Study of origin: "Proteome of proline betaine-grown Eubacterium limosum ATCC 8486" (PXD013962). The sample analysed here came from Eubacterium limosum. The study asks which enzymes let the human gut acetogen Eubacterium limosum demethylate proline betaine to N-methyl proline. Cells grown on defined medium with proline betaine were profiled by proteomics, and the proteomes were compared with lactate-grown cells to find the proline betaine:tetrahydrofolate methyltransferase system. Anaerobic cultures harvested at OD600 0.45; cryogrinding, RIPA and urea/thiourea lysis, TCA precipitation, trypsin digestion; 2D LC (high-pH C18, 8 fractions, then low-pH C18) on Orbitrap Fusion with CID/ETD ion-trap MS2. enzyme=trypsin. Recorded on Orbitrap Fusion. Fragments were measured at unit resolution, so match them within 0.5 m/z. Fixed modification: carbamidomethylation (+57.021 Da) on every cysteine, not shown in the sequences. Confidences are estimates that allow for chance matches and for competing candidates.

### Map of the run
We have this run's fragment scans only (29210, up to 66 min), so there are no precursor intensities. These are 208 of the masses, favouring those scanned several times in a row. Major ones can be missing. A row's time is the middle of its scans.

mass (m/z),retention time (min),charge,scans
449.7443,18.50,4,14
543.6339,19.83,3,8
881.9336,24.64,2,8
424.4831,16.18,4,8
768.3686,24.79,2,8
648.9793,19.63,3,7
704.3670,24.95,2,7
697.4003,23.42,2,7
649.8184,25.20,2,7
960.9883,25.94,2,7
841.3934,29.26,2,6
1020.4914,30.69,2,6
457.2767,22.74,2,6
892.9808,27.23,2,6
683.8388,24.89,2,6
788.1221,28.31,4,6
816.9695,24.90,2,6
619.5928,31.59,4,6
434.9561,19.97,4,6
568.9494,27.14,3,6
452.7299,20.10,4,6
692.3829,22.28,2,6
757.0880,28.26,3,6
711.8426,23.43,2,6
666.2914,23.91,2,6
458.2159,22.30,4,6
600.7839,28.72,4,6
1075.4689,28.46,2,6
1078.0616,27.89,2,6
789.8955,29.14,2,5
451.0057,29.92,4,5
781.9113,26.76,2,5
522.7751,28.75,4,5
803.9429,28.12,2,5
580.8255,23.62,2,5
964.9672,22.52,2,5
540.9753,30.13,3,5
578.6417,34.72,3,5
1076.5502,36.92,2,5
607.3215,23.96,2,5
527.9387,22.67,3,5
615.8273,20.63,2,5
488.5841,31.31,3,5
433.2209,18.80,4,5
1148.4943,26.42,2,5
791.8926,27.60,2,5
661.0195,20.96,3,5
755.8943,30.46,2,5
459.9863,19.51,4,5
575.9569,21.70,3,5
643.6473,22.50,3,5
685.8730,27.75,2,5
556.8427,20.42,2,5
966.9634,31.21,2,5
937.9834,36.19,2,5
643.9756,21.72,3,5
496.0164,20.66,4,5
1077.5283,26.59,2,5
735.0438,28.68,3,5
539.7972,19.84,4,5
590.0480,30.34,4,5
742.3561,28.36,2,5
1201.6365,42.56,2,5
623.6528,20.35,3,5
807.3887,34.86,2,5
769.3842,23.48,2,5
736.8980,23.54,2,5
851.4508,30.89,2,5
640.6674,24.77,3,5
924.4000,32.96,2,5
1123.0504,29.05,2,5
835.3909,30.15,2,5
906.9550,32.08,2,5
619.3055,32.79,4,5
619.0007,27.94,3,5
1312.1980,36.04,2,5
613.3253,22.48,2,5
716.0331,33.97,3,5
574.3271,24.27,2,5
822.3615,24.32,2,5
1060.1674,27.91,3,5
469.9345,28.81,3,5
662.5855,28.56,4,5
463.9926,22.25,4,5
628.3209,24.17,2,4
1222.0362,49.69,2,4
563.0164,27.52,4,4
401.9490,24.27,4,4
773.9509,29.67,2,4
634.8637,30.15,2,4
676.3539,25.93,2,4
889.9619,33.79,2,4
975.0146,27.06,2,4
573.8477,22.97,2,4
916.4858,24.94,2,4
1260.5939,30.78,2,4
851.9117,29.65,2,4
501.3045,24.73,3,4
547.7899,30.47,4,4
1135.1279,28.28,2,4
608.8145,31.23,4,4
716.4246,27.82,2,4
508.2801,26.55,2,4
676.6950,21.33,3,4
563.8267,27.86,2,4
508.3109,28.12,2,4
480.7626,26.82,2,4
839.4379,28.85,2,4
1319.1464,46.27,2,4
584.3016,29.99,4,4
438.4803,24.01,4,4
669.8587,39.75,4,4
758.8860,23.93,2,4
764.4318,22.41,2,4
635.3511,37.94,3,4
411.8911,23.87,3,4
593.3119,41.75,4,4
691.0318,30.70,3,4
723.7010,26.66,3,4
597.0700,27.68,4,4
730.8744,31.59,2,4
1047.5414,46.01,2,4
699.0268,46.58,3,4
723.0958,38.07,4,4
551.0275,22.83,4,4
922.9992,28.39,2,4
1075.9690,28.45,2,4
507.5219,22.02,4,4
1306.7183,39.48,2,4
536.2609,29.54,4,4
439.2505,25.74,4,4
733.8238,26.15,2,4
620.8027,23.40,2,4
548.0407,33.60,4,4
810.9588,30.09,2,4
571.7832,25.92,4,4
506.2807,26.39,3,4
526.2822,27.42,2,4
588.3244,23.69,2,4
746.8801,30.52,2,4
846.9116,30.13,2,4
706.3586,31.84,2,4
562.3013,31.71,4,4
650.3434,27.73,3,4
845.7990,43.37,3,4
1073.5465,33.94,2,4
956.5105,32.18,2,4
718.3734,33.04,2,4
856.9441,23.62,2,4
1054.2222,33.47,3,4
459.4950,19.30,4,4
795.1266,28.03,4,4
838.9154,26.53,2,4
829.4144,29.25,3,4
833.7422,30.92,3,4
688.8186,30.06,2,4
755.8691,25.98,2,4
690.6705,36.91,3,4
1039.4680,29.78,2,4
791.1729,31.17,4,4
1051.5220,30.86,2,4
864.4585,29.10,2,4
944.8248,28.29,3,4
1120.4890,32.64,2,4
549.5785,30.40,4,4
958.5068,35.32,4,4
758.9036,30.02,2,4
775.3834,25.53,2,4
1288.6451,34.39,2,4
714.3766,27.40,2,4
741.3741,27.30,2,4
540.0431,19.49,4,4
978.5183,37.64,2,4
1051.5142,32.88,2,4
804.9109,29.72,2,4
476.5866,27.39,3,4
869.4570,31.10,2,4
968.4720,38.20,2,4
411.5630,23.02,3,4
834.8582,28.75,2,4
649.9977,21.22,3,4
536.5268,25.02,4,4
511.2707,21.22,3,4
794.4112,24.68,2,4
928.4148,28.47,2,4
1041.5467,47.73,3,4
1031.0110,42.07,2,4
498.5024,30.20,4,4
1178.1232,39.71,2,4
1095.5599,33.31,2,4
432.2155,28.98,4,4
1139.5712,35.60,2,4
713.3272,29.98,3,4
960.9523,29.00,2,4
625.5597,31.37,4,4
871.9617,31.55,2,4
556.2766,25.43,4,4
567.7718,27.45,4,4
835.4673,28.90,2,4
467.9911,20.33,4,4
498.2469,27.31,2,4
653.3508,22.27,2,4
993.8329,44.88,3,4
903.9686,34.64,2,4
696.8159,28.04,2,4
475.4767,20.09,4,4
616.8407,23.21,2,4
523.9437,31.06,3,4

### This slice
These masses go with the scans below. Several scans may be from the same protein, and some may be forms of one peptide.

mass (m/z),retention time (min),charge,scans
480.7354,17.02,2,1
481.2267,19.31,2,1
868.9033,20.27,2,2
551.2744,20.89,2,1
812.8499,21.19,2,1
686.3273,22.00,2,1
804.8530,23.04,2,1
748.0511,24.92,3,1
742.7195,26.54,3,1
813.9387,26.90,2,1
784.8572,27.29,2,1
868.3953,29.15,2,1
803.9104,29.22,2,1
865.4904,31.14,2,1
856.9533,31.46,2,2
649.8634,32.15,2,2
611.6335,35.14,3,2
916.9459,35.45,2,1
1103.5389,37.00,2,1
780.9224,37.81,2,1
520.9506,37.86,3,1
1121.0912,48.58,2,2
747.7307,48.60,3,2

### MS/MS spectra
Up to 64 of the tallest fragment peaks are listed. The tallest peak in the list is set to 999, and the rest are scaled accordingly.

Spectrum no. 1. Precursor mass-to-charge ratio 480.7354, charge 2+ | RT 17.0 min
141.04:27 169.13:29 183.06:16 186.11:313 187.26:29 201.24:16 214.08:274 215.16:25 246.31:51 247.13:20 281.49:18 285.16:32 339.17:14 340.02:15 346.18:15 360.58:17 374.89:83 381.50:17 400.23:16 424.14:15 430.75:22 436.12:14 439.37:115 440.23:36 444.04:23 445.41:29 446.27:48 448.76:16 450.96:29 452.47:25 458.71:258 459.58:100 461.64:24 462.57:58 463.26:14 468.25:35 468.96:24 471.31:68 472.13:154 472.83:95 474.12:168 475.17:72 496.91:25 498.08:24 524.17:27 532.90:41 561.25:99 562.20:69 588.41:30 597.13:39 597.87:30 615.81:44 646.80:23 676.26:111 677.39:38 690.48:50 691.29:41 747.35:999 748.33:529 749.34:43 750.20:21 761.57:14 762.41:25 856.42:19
Call: NVADADVEK
Probability: 0.99
Not ruled out: n/a
From: Tyrosine--tRNA ligase (tyrS, A0ABT5USK4)
Peaks accounted for:
186.11  a(2)
214.08  b(2)
285.16  b(3)
471.31  b(5)
561.25  y(5)
676.26  y(6)
677.39  y(6) isotope
747.35  y(7)
748.33  y(7) isotope

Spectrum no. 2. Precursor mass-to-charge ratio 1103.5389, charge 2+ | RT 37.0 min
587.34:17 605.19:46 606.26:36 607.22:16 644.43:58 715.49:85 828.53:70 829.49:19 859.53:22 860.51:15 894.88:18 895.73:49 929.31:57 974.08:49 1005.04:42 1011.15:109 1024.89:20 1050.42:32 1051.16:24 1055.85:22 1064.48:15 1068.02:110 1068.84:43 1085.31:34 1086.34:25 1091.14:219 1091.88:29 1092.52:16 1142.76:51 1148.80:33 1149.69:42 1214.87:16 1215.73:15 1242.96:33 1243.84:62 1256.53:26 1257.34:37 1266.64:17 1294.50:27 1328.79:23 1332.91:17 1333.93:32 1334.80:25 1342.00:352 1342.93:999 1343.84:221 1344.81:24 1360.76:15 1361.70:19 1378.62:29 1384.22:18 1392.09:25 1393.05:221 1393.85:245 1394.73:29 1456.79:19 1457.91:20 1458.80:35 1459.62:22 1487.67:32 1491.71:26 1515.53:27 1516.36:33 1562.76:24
Call: MQFGGNDQWSNIIAGAELVR
Probability: 0.90
Not ruled out: n/a
From: Tyrosine--tRNA ligase (tyrS, A0ABT5USK4)
Peaks accounted for:
644.43  y(6)
715.49  y(7)
828.53  y(8)
829.49  y(8) isotope
974.08  y(18)++
1055.85  y(10)
1142.76  y(11)
1328.79  y(12)
1378.62  b(12)
1491.71  b(13)
1562.76  b(14)

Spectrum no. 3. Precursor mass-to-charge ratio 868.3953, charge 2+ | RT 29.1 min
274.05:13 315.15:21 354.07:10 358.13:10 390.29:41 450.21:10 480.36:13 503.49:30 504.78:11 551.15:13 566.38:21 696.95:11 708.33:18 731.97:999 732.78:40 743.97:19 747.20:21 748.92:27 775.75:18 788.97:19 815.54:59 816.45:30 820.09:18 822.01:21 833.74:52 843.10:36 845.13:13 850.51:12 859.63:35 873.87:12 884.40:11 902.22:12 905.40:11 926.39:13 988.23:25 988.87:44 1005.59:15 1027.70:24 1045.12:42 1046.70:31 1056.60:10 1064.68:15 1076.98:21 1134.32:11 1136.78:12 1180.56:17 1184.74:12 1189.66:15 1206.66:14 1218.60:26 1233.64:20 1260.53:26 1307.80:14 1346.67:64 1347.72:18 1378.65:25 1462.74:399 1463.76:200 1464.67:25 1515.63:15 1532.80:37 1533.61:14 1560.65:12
Call: CIPFDDEQEVIGEGK
Probability: 0.99
Not ruled out: n/a
From: Proline--tRNA ligase (proS, A0AAC9W351)
Peaks accounted for:
315.15  y(3)-H2O
390.29  y(4)
503.49  y(5)
731.97  y(13)++
1218.60  y(11)
1233.64  b(10)
1346.67  b(11)
1462.74  y(13)
1463.76  y(13) isotope
1532.80  b(13)
1533.61  b(13) isotope

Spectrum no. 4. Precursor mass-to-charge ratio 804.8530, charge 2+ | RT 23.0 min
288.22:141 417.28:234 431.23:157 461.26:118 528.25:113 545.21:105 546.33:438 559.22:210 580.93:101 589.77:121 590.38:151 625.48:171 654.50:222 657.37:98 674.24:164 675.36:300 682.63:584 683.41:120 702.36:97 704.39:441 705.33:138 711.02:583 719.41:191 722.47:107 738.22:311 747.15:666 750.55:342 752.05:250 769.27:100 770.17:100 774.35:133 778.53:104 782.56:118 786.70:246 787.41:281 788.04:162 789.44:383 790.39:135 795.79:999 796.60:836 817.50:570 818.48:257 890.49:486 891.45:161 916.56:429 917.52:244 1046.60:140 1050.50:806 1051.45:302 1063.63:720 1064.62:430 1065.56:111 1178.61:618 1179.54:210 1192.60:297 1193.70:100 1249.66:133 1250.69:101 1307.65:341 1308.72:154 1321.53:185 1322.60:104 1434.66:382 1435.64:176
Call: GMIEQCTNEEEIR
Probability: 0.99
Not ruled out: n/a
From: Tyrosine--tRNA ligase (tyrS, A0ABT5USK4)
Peaks accounted for:
288.22  y(2)
417.28  y(3)
431.23  b(4)
528.25  y(4)-H2O
546.33  y(4)
559.22  b(5)
580.93  y(9)-H2O++
589.77  y(9)++
654.50  y(10)++
657.37  y(5)-H2O
675.36  y(5)
702.36  b(6)-NH3
711.02  y(11)++
719.41  b(6)
789.44  y(6)
790.39  y(6) isotope
795.79  p-H2O++
890.49  y(7)
891.45  y(7) isotope
1050.50  y(8)
1051.45  y(8) isotope
1063.63  b(9)
1064.62  b(9) isotope
1178.61  y(9)
1179.54  y(9) isotope
1192.60  b(10)
1193.70  b(10) isotope
1307.65  y(10)
1308.72  y(10) isotope
1321.53  b(11)
1322.60  b(11) isotope
1434.66  b(12)
1435.64  b(12) isotope

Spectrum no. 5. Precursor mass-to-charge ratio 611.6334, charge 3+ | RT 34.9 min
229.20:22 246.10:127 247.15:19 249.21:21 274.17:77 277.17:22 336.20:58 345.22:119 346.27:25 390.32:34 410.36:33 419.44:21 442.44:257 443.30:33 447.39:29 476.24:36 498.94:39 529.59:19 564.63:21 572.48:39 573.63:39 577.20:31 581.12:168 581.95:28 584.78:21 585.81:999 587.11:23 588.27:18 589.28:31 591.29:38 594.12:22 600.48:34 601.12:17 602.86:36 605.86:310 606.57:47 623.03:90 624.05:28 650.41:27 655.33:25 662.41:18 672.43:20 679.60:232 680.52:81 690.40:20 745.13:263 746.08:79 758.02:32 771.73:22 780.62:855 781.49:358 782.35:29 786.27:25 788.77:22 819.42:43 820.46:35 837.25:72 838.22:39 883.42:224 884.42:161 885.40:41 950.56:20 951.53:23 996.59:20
Call: CLAMLTFLPMDEVHR
Probability: 0.99
Not ruled out: n/a
From: Tyrosine--tRNA ligase (tyrS, A0ABT5USK4)
Peaks accounted for:
246.10  a(2)
274.17  b(2)
345.22  b(3)
442.44  y(7)++
476.24  b(4)
498.94  y(8)++
581.12  b(10)-H2O++
589.28  b(5)
605.86  p-H2O+++
623.03  y(10)++
655.33  y(5)
679.60  y(11)++
690.40  b(6)
745.13  y(12)++
780.62  y(13)++
786.27  y(6)
883.42  y(7)
884.42  y(7) isotope
950.56  b(8)
996.59  y(8)

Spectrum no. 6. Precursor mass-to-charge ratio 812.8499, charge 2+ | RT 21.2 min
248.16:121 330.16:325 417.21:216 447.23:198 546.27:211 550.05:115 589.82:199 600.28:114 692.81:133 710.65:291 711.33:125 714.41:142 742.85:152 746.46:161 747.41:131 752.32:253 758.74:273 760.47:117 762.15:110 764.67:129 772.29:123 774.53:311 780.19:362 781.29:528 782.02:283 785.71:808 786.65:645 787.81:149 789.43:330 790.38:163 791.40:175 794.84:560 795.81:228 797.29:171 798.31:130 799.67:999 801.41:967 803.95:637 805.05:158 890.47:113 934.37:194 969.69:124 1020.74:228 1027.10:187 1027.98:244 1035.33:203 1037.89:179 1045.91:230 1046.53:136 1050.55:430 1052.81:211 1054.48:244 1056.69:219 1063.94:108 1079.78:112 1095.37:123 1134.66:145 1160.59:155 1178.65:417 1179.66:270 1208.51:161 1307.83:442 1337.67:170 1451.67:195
Relative to scan 4, the neutral mass is about 15.99 Da heavier. Shared peaks include scan 4's y(3), y(4), y(6), y(7), y(8), y(9), y(9)++ and y(10). Shifted by that mass: that scan's b(4) to 447.23, b(10) to 1208.51, b(11) to 1337.67.
Call: GM[Oxidation]IEQCTNEEEIR
Probability: 0.99
Not ruled out: n/a
From: Tyrosine--tRNA ligase (tyrS, A0ABT5USK4)
Peaks accounted for:
417.21  y(3)
447.23  b(4)
546.27  y(4)
589.82  y(9)++
789.43  y(6)
790.38  y(6) isotope
803.95  p-H2O++
890.47  y(7)
1050.55  y(8)
1160.59  y(9)-H2O
1178.65  y(9)
1179.66  y(9) isotope
1208.51  b(10)
1307.83  y(10)
1337.67  b(11)

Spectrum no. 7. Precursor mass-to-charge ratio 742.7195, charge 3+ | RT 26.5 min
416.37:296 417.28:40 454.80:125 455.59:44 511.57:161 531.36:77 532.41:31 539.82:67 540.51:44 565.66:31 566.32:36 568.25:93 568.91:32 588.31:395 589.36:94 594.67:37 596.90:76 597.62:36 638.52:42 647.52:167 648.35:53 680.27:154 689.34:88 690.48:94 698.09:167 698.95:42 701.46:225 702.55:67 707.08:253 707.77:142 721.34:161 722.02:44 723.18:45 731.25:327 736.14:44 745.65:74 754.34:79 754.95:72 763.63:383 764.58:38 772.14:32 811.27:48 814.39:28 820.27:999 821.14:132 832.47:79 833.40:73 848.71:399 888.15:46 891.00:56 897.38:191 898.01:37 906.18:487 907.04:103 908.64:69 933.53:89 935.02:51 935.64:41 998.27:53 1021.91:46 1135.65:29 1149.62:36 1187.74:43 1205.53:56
Call: YGHRPIALIGGGTTMIGDPSGR
Probability: 0.99
Not ruled out: n/a
From: Tyrosine--tRNA ligase (tyrS, A0ABT5USK4)
Peaks accounted for:
416.37  y(4)
417.28  y(4) isotope
454.80  b(8)++
511.57  b(9)++
531.36  y(5)
532.41  y(5) isotope
568.25  b(11)++
588.31  y(6)
589.36  y(6) isotope
596.90  b(12)++
647.52  b(13)++
689.34  b(14)-H2O++ or b(14)-NH3++
698.09  b(14)++
701.46  y(7)
702.55  y(7) isotope
763.63  b(15)++
820.27  b(16)++
832.47  y(8)
848.71  b(17)++
906.18  b(18)++
908.64  b(8)
933.53  y(9)
998.27  b(20)++
1135.65  b(11)
1205.53  y(13)

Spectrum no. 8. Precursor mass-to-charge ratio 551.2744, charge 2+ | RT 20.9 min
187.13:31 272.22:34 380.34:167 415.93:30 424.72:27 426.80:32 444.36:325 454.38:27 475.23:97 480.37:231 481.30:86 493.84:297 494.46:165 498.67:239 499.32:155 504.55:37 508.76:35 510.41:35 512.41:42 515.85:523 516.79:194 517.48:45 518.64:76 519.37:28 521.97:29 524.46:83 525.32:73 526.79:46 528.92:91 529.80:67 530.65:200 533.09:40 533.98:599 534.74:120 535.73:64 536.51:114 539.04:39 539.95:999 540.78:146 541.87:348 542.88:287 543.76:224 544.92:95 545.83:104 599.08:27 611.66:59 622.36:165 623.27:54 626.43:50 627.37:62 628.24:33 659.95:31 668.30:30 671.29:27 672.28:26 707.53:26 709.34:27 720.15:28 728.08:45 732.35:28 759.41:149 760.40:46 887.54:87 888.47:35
Call: DVGAHFSVNR
Probability: 0.99
Not ruled out: n/a
From: Tyrosine--tRNA ligase (tyrS, A0ABT5USK4)
Peaks accounted for:
187.13  a(2)
380.34  y(6)++
444.36  y(8)++
475.23  y(4)
480.37  b(5)
481.30  b(5) isotope
493.84  y(9)++
541.87  p-H2O++
622.36  y(5)
623.27  y(5) isotope
627.37  b(6)
628.24  b(6) isotope
759.41  y(6)
760.40  y(6) isotope
887.54  y(8)
888.47  y(8) isotope

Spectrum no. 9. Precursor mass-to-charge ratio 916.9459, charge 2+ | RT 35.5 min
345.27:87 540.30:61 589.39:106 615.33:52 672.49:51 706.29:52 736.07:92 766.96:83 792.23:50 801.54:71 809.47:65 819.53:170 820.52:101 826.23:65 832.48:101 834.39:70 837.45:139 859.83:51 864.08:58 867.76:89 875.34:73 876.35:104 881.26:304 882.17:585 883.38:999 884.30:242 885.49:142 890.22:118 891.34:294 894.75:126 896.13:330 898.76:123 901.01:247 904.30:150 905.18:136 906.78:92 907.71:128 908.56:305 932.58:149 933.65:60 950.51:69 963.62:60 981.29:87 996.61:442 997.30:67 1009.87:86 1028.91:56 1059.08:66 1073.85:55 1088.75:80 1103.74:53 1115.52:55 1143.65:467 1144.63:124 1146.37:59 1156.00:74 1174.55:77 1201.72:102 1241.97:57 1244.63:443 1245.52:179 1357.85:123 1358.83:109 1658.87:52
Same neutral mass as scan 5, in a different charge state. Recurring here: scan 5's b(3), b(5), b(8), y(7) and y(8).
Call: CLAMLTFLPMDEVHR
Probability: 0.99
Not ruled out: n/a
From: Tyrosine--tRNA ligase (tyrS, A0ABT5USK4)
Peaks accounted for:
345.27  b(3)
540.30  y(4)
589.39  b(5)
672.49  b(6)-H2O
736.07  y(12)-H2O++
809.47  a(7)
819.53  b(7)-H2O
820.52  b(7)-H2O isotope
837.45  b(7)
883.38  y(7)
884.30  y(7) isotope
932.58  b(8)-H2O
933.65  b(8)-H2O isotope
950.51  b(8)
996.61  y(8)
1143.65  y(9)
1144.63  y(9) isotope
1244.63  y(10)
1245.52  y(10) isotope
1357.85  y(11)
1358.83  y(11) isotope
1658.87  b(14)

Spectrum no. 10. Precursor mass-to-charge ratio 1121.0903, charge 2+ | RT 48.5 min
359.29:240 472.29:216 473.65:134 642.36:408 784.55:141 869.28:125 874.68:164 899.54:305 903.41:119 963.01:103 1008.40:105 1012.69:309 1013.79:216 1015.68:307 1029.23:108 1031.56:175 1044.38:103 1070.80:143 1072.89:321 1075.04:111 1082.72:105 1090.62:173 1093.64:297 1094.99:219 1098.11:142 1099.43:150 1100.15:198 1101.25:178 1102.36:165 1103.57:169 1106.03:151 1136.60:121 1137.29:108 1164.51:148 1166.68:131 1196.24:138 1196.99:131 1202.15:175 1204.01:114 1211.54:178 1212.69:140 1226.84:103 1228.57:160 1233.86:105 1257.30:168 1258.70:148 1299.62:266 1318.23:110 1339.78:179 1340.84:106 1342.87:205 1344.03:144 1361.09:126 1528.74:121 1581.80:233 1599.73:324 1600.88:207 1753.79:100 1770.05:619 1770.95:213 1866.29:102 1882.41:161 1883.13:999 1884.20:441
Call: DALGDGMEILTLLDAAGLIPSR
Probability: 0.99
Not ruled out: n/a
From: Tyrosine--tRNA ligase (tyrS, A0ABT5USK4)
Peaks accounted for:
359.29  y(3)
472.29  b(5) or y(4)
642.36  y(6) or b(7)-H2O
784.55  y(8)
899.54  y(9)
1012.69  y(10)
1013.79  y(10) isotope
1015.68  b(10)
1211.54  b(12)-H2O
1212.69  b(12)-H2O isotope
1226.84  y(12)
1339.78  y(13)
1340.84  y(13) isotope
1342.87  b(13)
1344.03  b(13) isotope
1528.74  b(15)
1581.80  b(16)-H2O or y(15)
1599.73  b(16)
1600.88  b(16) isotope
1770.05  y(17)
1770.95  y(17) isotope
1883.13  b(19)
1884.20  b(19) isotope

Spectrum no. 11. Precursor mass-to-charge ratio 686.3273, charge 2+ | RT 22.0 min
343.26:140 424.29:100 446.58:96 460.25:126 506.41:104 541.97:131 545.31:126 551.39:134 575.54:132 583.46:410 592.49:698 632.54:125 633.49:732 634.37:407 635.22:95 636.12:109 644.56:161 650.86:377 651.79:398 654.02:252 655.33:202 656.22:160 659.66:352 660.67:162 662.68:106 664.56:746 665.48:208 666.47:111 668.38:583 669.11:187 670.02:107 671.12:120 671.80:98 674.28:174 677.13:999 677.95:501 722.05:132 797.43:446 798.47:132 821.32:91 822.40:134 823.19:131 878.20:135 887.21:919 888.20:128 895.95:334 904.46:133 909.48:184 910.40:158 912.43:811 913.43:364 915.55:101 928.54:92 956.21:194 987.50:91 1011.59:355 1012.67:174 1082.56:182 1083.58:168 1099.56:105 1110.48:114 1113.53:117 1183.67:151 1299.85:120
Call: TSTAVDMDEFKK
Probability: 0.99
Not ruled out: n/a
From: Proline--tRNA ligase (proS, A0AAC9W351)
Peaks accounted for:
343.26  b(4)-H2O
460.25  b(5)
506.41  y(8)++
541.97  y(9)++
551.39  y(4)
592.49  y(10)++
636.12  y(11)++
677.13  p-H2O++
797.43  y(6)
798.47  y(6) isotope
821.32  b(8)
912.43  y(7)
913.43  y(7) isotope
1011.59  y(8)
1012.67  y(8) isotope
1082.56  y(9)
1183.67  y(10)

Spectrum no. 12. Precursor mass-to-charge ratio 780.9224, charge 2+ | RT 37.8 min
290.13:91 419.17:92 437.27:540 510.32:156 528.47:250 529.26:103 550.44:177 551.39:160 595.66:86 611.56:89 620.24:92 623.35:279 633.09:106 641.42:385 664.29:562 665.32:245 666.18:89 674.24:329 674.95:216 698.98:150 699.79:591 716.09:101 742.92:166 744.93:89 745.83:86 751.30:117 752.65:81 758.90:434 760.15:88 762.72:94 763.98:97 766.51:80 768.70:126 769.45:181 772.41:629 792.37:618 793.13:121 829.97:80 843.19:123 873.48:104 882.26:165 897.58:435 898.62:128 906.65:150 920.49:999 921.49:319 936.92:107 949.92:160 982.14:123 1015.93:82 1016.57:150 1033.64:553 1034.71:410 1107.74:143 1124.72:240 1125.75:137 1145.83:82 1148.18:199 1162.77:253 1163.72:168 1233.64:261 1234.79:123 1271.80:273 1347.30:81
Call: TLLAEIQQNLFDR
Probability: 0.99
Not ruled out: n/a
From: Proline--tRNA ligase (proS, A0AAC9W351)
Peaks accounted for:
290.13  y(2)
437.27  y(3)
510.32  b(5)-H2O
528.47  b(5)
550.44  y(4)
623.35  b(6)-H2O
641.42  b(6)
664.29  y(5)
665.32  y(5) isotope
674.24  y(11)++
769.45  b(7)
772.41  p-H2O++
792.37  y(6)
897.58  b(8)
898.62  b(8) isotope
920.49  y(7)
921.49  y(7) isotope
1016.57  y(8)-NH3
1033.64  y(8)
1034.71  y(8) isotope
1107.74  b(10)-NH3
1124.72  b(10)
1125.75  b(10) isotope
1162.77  y(9)
1163.72  y(9) isotope
1233.64  y(10)
1234.79  y(10) isotope
1271.80  b(11)

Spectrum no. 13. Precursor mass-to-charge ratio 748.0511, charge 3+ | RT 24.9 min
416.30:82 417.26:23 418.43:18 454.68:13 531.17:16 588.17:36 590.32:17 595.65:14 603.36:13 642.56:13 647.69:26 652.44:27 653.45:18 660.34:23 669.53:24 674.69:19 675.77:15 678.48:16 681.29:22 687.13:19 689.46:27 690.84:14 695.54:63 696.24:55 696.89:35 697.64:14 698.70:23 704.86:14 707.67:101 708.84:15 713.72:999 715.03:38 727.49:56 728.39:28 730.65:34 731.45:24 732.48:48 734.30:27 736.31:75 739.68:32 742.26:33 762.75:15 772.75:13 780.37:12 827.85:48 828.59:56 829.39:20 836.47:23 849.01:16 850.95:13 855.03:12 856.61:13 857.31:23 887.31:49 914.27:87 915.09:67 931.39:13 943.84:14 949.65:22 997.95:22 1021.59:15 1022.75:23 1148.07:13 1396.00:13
Against scan 7, the neutral mass is about 15.99 Da heavier. Shared peaks include scan 7's b(13)++ and y(4). Shifted by that mass, divided by the ion's charge: that scan's b(16)++ to 827.85, b(18)++ to 914.27.
Call: YGHRPIALIGGGTTM[Oxidation]IGDPSGR
Probability: 0.90
Not ruled out: n/a
From: Tyrosine--tRNA ligase (tyrS, A0ABT5USK4)
Peaks accounted for:
416.30  y(4)
417.26  y(4) isotope
647.69  b(13)++
742.26  p-H2O+++
827.85  b(16)++
914.27  b(18)++

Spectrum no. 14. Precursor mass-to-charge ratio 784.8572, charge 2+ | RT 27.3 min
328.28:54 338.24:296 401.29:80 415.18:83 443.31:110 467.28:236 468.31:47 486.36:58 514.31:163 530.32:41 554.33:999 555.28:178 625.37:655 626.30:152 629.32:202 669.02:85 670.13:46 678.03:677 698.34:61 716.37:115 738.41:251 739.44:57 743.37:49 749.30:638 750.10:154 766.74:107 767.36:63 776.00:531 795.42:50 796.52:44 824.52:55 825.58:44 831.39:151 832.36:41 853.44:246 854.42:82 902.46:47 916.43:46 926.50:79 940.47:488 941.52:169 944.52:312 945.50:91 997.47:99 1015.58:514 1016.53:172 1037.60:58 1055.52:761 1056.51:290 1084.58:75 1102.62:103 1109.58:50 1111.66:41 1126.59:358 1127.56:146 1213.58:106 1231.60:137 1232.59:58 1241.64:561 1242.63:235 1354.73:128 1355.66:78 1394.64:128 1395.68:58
Call: VDIDADSDLASEYR
Probability: 0.99
Not ruled out: n/a
From: Thioredoxin (B2M23_07655, A0AAC9QTS5)
Peaks accounted for:
328.28  b(3)
338.24  y(2)
415.18  a(4)
443.31  b(4)
467.28  y(3)
468.31  y(3) isotope
486.36  a(5)
514.31  b(5)
554.33  y(4)
555.28  y(4) isotope
625.37  y(5)
626.30  y(5) isotope
629.32  b(6)
669.02  y(12)-H2O++
678.03  y(12)++
698.34  b(7)-H2O
716.37  b(7)
738.41  y(6)
739.44  y(6) isotope
776.00  p-H2O++
831.39  b(8)
832.36  b(8) isotope
853.44  y(7)
854.42  y(7) isotope
916.43  a(9)
926.50  b(9)-H2O
940.47  y(8)
941.52  y(8) isotope
944.52  b(9)
945.50  b(9) isotope
997.47  b(10)-H2O
1015.58  b(10)
1016.53  b(10) isotope
1037.60  y(9)-H2O
1055.52  y(9)
1056.51  y(9) isotope
1084.58  b(11)-H2O
1102.62  b(11)
1109.58  y(10)-NH3
1126.59  y(10)
1127.56  y(10) isotope
1213.58  b(12)-H2O
1231.60  b(12)
1232.59  b(12) isotope
1241.64  y(11)
1242.63  y(11) isotope
1354.73  y(12)
1355.66  y(12) isotope
1394.64  b(13)
1395.68  b(13) isotope

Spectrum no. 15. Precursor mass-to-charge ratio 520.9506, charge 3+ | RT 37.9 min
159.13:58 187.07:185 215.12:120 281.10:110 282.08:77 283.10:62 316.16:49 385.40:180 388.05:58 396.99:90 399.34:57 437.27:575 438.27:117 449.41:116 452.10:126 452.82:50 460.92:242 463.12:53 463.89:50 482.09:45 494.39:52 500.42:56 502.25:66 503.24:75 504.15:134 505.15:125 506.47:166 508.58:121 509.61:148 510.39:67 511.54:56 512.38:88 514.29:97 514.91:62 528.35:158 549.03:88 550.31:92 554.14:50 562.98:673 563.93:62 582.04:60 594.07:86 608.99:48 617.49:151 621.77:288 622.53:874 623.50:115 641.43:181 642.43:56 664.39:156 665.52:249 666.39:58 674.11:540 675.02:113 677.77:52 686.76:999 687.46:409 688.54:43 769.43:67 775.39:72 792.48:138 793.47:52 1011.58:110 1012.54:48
The same neutral mass as scan 12, at another charge and at about the same time. The peaks in common include scan 12's b(5), b(6), b(7), y(3), y(4), y(5), y(6) and y(11)++.
Call: TLLAEIQQNLFDR
Probability: 0.99
Not ruled out: n/a
From: Proline--tRNA ligase (proS, A0AAC9W351)
Peaks accounted for:
215.12  b(2)
385.40  b(7)++
396.99  y(6)++
399.34  b(4)
437.27  y(3)
438.27  y(3) isotope
449.41  b(8)++
460.92  y(7)++
506.47  b(9)++
528.35  b(5)
550.31  y(4)
562.98  b(10)++
582.04  y(9)++
617.49  y(10)++
641.43  b(6)
642.43  b(6) isotope
664.39  y(5)
674.11  y(11)++
769.43  b(7)
775.39  y(6)-NH3
792.48  y(6)
793.47  y(6) isotope
1011.58  b(9)
1012.54  b(9) isotope

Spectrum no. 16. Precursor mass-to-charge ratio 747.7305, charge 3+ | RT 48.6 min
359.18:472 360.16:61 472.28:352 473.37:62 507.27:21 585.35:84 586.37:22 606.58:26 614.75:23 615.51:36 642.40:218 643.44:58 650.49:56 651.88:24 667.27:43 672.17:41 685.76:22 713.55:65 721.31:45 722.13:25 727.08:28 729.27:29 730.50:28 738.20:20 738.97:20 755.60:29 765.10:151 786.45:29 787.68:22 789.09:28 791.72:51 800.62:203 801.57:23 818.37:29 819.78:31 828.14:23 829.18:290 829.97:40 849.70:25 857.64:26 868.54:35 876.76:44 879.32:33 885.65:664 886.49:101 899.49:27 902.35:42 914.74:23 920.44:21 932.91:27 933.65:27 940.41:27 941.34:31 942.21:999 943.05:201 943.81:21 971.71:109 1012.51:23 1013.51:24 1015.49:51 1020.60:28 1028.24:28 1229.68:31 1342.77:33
The same neutral mass as scan 10, in a different charge state and at about the same time. Shared peaks include scan 10's b(10), b(13), y(3), y(9) and y(10).
Call: DALGDGMEILTLLDAAGLIPSR
Probability: 0.99
Not ruled out: n/a
From: Tyrosine--tRNA ligase (tyrS, A0ABT5USK4)
Peaks accounted for:
359.18  y(3)
360.16  y(3) isotope
472.28  y(4)
473.37  y(4) isotope
585.35  y(5)
586.37  y(5) isotope
642.40  y(6)
643.44  y(6) isotope
713.55  y(7)
727.08  y(14)++
765.10  b(15)++
800.62  b(16)++
829.18  b(17)++
885.65  y(17)++ or b(18)++
899.49  y(9)
902.35  b(9)
942.21  b(19)++
971.71  y(19)++
1012.51  y(10)
1015.49  b(10)
1028.24  y(20)++
1229.68  b(12)
1342.77  b(13)

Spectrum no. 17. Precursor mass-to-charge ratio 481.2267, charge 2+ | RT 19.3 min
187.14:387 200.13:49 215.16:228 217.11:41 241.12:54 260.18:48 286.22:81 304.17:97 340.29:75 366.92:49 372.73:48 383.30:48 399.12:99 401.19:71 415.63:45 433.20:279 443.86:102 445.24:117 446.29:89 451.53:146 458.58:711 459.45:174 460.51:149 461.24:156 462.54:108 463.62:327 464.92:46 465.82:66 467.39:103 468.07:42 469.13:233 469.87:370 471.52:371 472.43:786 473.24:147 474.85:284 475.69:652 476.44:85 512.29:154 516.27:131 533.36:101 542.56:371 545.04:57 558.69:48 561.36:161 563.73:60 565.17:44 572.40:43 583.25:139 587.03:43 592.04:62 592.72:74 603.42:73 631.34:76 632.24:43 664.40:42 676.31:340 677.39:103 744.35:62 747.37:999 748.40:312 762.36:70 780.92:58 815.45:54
Compared with scan 1, this peptide measures about 0.98 Da heavier. The peaks in common include that scan's y(5), y(6) and y(7).
Call: N[Deamidated]VADADVEK
Probability: 0.98
Not ruled out: n/a
From: Tyrosine--tRNA ligase (tyrS, A0ABT5USK4)
Peaks accounted for:
187.14  a(2)
215.16  b(2)
286.22  b(3)
383.30  b(4)-H2O
401.19  b(4)
472.43  p-H2O++
561.36  y(5)
676.31  y(6)
677.39  y(6) isotope
747.37  y(7)
748.40  y(7) isotope
815.45  b(8)

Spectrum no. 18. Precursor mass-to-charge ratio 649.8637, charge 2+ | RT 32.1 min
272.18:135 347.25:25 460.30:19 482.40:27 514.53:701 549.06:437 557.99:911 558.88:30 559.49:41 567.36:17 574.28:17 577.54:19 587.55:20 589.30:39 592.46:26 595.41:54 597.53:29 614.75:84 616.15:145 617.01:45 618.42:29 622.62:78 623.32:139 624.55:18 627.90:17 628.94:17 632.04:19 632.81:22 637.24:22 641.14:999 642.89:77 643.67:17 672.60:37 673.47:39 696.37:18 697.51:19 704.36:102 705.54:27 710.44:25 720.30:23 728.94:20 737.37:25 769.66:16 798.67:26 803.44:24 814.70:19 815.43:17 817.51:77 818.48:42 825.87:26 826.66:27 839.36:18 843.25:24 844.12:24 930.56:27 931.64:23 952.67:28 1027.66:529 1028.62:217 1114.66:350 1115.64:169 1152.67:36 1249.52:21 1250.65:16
Call: ALSPILDELAEK
Probability: 0.99
Not ruled out: n/a
From: Thioredoxin (B2M23_07655, A0AAC9QTS5)
Peaks accounted for:
272.18  b(3)
347.25  y(3)
460.30  y(4)
482.40  b(5)
514.53  y(9)++
549.06  y(10)-H2O++
557.99  y(10)++
589.30  y(5)
595.41  b(6)
614.75  y(11)++
641.14  p-H2O++
704.36  y(6)
705.54  y(6) isotope
710.44  b(7)
817.51  y(7)
818.48  y(7) isotope
930.56  y(8)
952.67  b(9)
1027.66  y(9)
1028.62  y(9) isotope
1114.66  y(10)
1115.64  y(10) isotope
1152.67  b(11)

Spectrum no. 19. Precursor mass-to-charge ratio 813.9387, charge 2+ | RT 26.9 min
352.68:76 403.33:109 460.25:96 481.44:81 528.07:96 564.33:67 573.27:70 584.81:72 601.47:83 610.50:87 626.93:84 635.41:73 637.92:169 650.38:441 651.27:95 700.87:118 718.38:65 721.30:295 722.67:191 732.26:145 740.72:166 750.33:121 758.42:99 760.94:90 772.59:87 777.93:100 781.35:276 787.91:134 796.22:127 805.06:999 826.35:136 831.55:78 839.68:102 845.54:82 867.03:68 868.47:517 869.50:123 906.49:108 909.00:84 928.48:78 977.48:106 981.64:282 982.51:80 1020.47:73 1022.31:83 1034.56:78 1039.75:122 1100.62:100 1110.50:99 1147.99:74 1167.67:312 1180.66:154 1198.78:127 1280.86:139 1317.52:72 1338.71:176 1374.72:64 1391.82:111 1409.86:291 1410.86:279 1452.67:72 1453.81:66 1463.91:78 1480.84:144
Call: ESLVGGRPLEELEAK
Probability: 0.99
Not ruled out: n/a
From: Thioredoxin (B2M23_07655, A0AAC9QTS5)
Peaks accounted for:
460.25  y(4)
718.38  y(6)
805.06  p-H2O++
831.55  y(7)
928.48  y(8)
1020.47  b(10)-H2O
1167.67  b(11)
1180.66  y(11)-H2O
1198.78  y(11)
1280.86  b(12)
1391.82  b(13)-H2O
1409.86  b(13)
1463.91  b(14)-NH3
1480.84  b(14)

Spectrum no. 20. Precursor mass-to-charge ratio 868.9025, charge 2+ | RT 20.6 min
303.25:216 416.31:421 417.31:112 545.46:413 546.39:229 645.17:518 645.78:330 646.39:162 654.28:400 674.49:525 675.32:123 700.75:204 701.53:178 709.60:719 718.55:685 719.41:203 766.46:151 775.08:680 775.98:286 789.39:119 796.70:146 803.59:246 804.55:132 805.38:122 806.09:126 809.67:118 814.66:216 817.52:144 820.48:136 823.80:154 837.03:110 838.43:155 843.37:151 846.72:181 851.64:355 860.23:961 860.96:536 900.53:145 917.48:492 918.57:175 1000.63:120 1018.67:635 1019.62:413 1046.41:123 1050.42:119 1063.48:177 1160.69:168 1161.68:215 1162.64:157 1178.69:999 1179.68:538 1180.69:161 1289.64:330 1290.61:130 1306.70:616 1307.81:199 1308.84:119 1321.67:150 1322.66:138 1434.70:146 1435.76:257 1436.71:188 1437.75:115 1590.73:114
Against scan 4, the neutral mass is about 128.10 Da heavier. Recurring here: that scan's b(9), b(11) and b(12). Moved by the same mass: scan 4's y(2) to 416.31 (y(3) here), y(3) to 545.46 (y(4) here), y(4) to 674.49 (y(5) here), y(5) to 803.59 (y(6) here), y(6) to 917.48 (y(7) here).
Call: GMIEQCTNEEEIRK
Probability: 0.99
Not ruled out: n/a
From: Tyrosine--tRNA ligase (tyrS, A0ABT5USK4)
Peaks accounted for:
303.25  y(2)
416.31  y(3)
417.31  y(3) isotope
545.46  y(4)
654.28  y(10)++
674.49  y(5)
675.32  y(5) isotope
718.55  y(11)++
775.08  y(12)++
803.59  y(6)
804.55  y(6) isotope
820.48  b(7)
860.23  p-H2O++
900.53  y(7)-NH3
917.48  y(7)
918.57  y(7) isotope
1000.63  y(8)-H2O
1018.67  y(8)
1019.62  y(8) isotope
1046.41  b(9)-NH3
1063.48  b(9)
1160.69  y(9)-H2O
1161.68  y(9)-NH3
1162.64  y(9)-NH3 isotope
1178.69  y(9)
1179.68  y(9) isotope
1306.70  y(10)
1307.81  y(10) isotope
1321.67  b(11)
1322.66  b(11) isotope
1434.70  b(12)
1435.76  y(11)
1436.71  y(11) isotope
1590.73  b(13)

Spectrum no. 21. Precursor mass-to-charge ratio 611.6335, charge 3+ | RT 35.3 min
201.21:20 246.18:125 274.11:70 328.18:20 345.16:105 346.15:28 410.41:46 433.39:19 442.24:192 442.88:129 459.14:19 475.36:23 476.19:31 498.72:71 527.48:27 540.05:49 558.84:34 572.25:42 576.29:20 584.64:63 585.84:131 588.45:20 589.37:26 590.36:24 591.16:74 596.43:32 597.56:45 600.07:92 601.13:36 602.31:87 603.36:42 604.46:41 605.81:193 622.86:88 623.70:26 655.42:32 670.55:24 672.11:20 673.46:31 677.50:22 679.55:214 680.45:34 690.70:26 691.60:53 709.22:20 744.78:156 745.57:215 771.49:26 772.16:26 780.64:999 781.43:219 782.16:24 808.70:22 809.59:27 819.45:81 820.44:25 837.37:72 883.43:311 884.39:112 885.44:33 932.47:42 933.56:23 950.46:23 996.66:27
Same precursor as scan 5 and at about the same time. Shared peaks include scan 5's y(5), y(7), y(7)++, y(8)++, y(10)++, y(11)++, y(12)++ and y(13)++.
Call: CLAMLTFLPMDEVHR
Probability: 0.99
Not ruled out: n/a
From: Tyrosine--tRNA ligase (tyrS, A0ABT5USK4)
Peaks accounted for:
246.18  a(2)
274.11  b(2)
345.16  b(3)
442.24  y(7)++
476.19  b(4)
498.72  y(8)++
589.37  b(5)
605.81  p-H2O+++
622.86  y(10)++
655.42  y(5)
679.55  y(11)++
744.78  y(12)++
780.64  y(13)++
819.45  b(7)-H2O
820.44  b(7)-H2O isotope
837.37  b(7)
883.43  y(7)
884.39  y(7) isotope
932.47  b(8)-H2O
933.56  b(8)-H2O isotope
950.46  b(8)

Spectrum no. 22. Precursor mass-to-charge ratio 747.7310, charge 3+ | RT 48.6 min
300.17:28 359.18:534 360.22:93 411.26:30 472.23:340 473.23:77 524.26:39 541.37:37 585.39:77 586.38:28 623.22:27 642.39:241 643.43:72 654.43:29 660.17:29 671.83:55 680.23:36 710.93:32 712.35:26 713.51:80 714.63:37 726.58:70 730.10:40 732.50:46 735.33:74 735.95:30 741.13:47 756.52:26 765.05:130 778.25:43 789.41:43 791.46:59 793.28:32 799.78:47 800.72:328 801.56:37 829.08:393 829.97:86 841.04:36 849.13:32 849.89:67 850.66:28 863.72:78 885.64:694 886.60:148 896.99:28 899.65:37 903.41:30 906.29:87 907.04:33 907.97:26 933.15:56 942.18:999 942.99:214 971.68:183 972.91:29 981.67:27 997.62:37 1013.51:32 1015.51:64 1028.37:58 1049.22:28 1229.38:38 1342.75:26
The same precursor as scan 16 and at about the same time. Shared peaks include scan 16's b(17)++, b(19)++, y(3), y(5), y(6), y(7), y(9) and y(19)++.
Call: DALGDGMEILTLLDAAGLIPSR
Probability: 0.99
Not ruled out: n/a
From: Tyrosine--tRNA ligase (tyrS, A0ABT5USK4)
Peaks accounted for:
300.17  b(3)
359.18  y(3)
360.22  y(3) isotope
472.23  b(5) or y(4)
585.39  y(5)
586.38  y(5) isotope
642.39  y(6)
643.43  y(6) isotope
671.83  b(13)++
713.51  y(7)
714.63  y(7) isotope
765.05  b(15)++
789.41  b(8)
800.72  b(16)++
829.08  b(17)++
885.64  y(17)++ or b(18)++
899.65  y(9)
942.18  b(19)++
971.68  y(19)++
1015.51  b(10)
1342.75  b(13)

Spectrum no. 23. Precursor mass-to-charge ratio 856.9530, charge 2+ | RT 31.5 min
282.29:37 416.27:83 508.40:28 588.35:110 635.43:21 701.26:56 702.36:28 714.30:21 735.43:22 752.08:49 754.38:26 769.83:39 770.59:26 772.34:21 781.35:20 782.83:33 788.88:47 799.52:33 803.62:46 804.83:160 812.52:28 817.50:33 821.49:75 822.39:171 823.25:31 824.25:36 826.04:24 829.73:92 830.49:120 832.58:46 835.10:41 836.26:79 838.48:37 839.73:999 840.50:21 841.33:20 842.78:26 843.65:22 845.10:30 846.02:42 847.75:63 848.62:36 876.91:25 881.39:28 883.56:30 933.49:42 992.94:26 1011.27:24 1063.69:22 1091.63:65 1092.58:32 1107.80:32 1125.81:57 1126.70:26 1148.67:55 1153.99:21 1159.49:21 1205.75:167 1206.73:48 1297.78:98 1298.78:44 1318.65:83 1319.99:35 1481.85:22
Against scan 7, the neutral mass is about 513.25 Da lighter. Recurring here: scan 7's y(4), y(6), y(8), y(9) and y(13).
Call: PIALIGGGTTMIGDPSGR
Probability: 0.99
Not ruled out: n/a
From: Tyrosine--tRNA ligase (tyrS, A0ABT5USK4)
Peaks accounted for:
282.29  b(3)
416.27  y(4)
508.40  b(5)
588.35  y(6)
752.08  y(16)++
832.58  y(8)
933.49  y(9)
1091.63  y(11)
1092.58  y(11) isotope
1107.80  b(12)-H2O
1125.81  b(12)
1126.70  b(12) isotope
1148.67  y(12)
1205.75  y(13)
1206.73  y(13) isotope
1297.78  b(14)
1298.78  b(14) isotope
1318.65  y(14)
1481.85  b(16)

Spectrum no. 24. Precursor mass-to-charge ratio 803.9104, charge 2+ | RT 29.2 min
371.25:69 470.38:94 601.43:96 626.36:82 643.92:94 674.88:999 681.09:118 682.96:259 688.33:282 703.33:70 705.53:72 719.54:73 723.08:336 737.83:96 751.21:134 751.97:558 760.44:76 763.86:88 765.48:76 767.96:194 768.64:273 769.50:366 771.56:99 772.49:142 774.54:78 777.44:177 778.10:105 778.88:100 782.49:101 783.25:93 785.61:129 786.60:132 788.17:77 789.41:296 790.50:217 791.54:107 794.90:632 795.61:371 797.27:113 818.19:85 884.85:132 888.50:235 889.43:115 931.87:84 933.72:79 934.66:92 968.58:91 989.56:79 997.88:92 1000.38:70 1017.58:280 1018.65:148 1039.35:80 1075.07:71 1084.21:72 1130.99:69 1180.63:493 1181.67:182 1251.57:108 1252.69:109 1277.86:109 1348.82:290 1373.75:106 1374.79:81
Call: EILAYEVTSMVHSK
Probability: 0.95
Not ruled out: n/a
From: a variant or close relative of Tyrosine--tRNA ligase (tyrS, A0ABT5USK4)
Peaks accounted for:
371.25  y(3)
470.38  y(4)
601.43  y(5)
626.36  y(11)++
682.96  y(12)++
688.33  y(6)
719.54  b(6)
789.41  y(7)
794.90  p-H2O++
888.50  y(8)
889.43  y(8) isotope
989.56  b(9)-NH3
1000.38  y(9)-NH3
1017.58  y(9)
1018.65  y(9) isotope
1180.63  y(10)
1181.67  y(10) isotope
1251.57  y(11)
1373.75  b(12)
1374.79  b(12) isotope

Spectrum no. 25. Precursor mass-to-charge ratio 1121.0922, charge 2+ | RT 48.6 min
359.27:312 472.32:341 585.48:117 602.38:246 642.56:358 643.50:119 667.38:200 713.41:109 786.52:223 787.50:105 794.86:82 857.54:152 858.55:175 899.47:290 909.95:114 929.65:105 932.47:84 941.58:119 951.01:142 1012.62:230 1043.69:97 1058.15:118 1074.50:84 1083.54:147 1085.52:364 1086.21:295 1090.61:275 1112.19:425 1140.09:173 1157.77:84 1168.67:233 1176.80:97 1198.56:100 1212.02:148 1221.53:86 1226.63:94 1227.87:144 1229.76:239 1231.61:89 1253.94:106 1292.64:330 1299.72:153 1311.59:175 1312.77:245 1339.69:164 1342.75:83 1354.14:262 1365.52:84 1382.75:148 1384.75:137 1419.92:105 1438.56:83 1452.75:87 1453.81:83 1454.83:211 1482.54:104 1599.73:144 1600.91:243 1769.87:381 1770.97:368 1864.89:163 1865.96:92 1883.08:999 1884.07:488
The same neutral mass as scan 16, at another charge and at about the same time. Shared peaks include scan 16's b(12), b(13), y(3), y(5), y(6), y(7), y(9) and y(10).
Call: DALGDGMEILTLLDAAGLIPSR
Probability: 0.99
Not ruled out: n/a
From: Tyrosine--tRNA ligase (tyrS, A0ABT5USK4)
Peaks accounted for:
359.27  y(3)
472.32  y(4) or b(5)
585.48  y(5)
642.56  y(6)
643.50  y(6) isotope
713.41  y(7)
899.47  y(9)
1012.62  y(10)
1112.19  p-H2O++
1226.63  y(12)
1229.76  b(12)
1339.69  y(13)
1342.75  b(13)
1452.75  y(14)
1453.81  y(14) isotope
1599.73  b(16)
1769.87  y(17) or b(18)
1864.89  b(19)-H2O
1865.96  b(19)-H2O isotope
1883.08  b(19)
1884.07  b(19) isotope

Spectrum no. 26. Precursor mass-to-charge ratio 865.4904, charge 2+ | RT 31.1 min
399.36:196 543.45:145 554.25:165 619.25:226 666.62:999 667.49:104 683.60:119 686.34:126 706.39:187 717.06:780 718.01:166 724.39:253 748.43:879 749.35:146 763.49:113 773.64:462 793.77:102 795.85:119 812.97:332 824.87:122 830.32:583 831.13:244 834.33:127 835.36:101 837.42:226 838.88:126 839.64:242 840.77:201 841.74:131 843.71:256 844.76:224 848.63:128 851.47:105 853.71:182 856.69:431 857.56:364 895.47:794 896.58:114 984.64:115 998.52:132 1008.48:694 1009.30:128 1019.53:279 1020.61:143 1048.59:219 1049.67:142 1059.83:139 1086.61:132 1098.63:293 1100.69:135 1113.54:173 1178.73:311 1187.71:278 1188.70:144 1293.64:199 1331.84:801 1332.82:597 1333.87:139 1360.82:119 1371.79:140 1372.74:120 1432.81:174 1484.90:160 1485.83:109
Call: ALITPADFKDDAIIVK
Probability: 0.99
Not ruled out: n/a
From: Tyrosine--tRNA ligase (tyrS, A0ABT5USK4)
Peaks accounted for:
399.36  b(4)
543.45  y(5)
666.62  y(12)++
717.06  y(13)++
773.64  y(7) or y(14)++
830.32  y(15)++
856.69  p-H2O++
1048.59  y(9)
1049.67  y(9) isotope
1187.71  b(11)
1188.70  b(11) isotope
1331.84  y(12)
1332.82  y(12) isotope
1371.79  b(13)
1372.74  b(13) isotope
1432.81  y(13)
1484.90  b(14)
1485.83  b(14) isotope

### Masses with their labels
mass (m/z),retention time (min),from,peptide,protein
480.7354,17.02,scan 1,NVADADVEK,tyrS
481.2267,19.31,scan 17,N[Deamidated]VADADVEK,tyrS
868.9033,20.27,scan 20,GMIEQCTNEEEIRK,tyrS
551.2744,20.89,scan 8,DVGAHFSVNR,tyrS
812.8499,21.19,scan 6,GM[Oxidation]IEQCTNEEEIR,tyrS
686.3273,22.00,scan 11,TSTAVDMDEFKK,proS
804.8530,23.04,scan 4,GMIEQCTNEEEIR,tyrS
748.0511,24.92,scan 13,YGHRPIALIGGGTTM[Oxidation]IGDPSGR,tyrS
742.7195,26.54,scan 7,YGHRPIALIGGGTTMIGDPSGR,tyrS
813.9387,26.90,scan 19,ESLVGGRPLEELEAK,Thioredoxin (A0AAC9QTS5)
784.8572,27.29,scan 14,VDIDADSDLASEYR,Thioredoxin (A0AAC9QTS5)
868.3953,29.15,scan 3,CIPFDDEQEVIGEGK,proS
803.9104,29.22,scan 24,EILAYEVTSMVHSK,a variant or close relative of tyrS
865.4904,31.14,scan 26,ALITPADFKDDAIIVK,tyrS
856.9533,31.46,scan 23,PIALIGGGTTMIGDPSGR,tyrS
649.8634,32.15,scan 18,ALSPILDELAEK,Thioredoxin (A0AAC9QTS5)
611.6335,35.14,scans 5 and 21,CLAMLTFLPMDEVHR,tyrS
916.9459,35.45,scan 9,CLAMLTFLPMDEVHR,tyrS
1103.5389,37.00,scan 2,MQFGGNDQWSNIIAGAELVR,tyrS
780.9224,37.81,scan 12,TLLAEIQQNLFDR,proS
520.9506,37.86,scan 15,TLLAEIQQNLFDR,proS
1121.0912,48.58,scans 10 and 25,DALGDGMEILTLLDAAGLIPSR,tyrS
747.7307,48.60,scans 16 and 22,DALGDGMEILTLLDAAGLIPSR,tyrS

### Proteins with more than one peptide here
- Scans 1, 2, 4, 5, 6, 7, 8, 9, 10, 13, 16, 17, 20, 21, 22, 23, 24, 25 and 26: 11 peptides of Tyrosine--tRNA ligase (tyrS, A0ABT5USK4) or of its close relatives.
- Scans 3, 11, 12 and 15: 3 peptides of Proline--tRNA ligase (proS, A0AAC9W351). These scans cover residues 386-398, 407-418 and 451-465 of its 483 residues.
- Scans 14, 18 and 19: 3 peptides of Thioredoxin (B2M23_07655, A0AAC9QTS5). These scans cover residues 35-46, 55-68 and 85-99 of its 105 residues.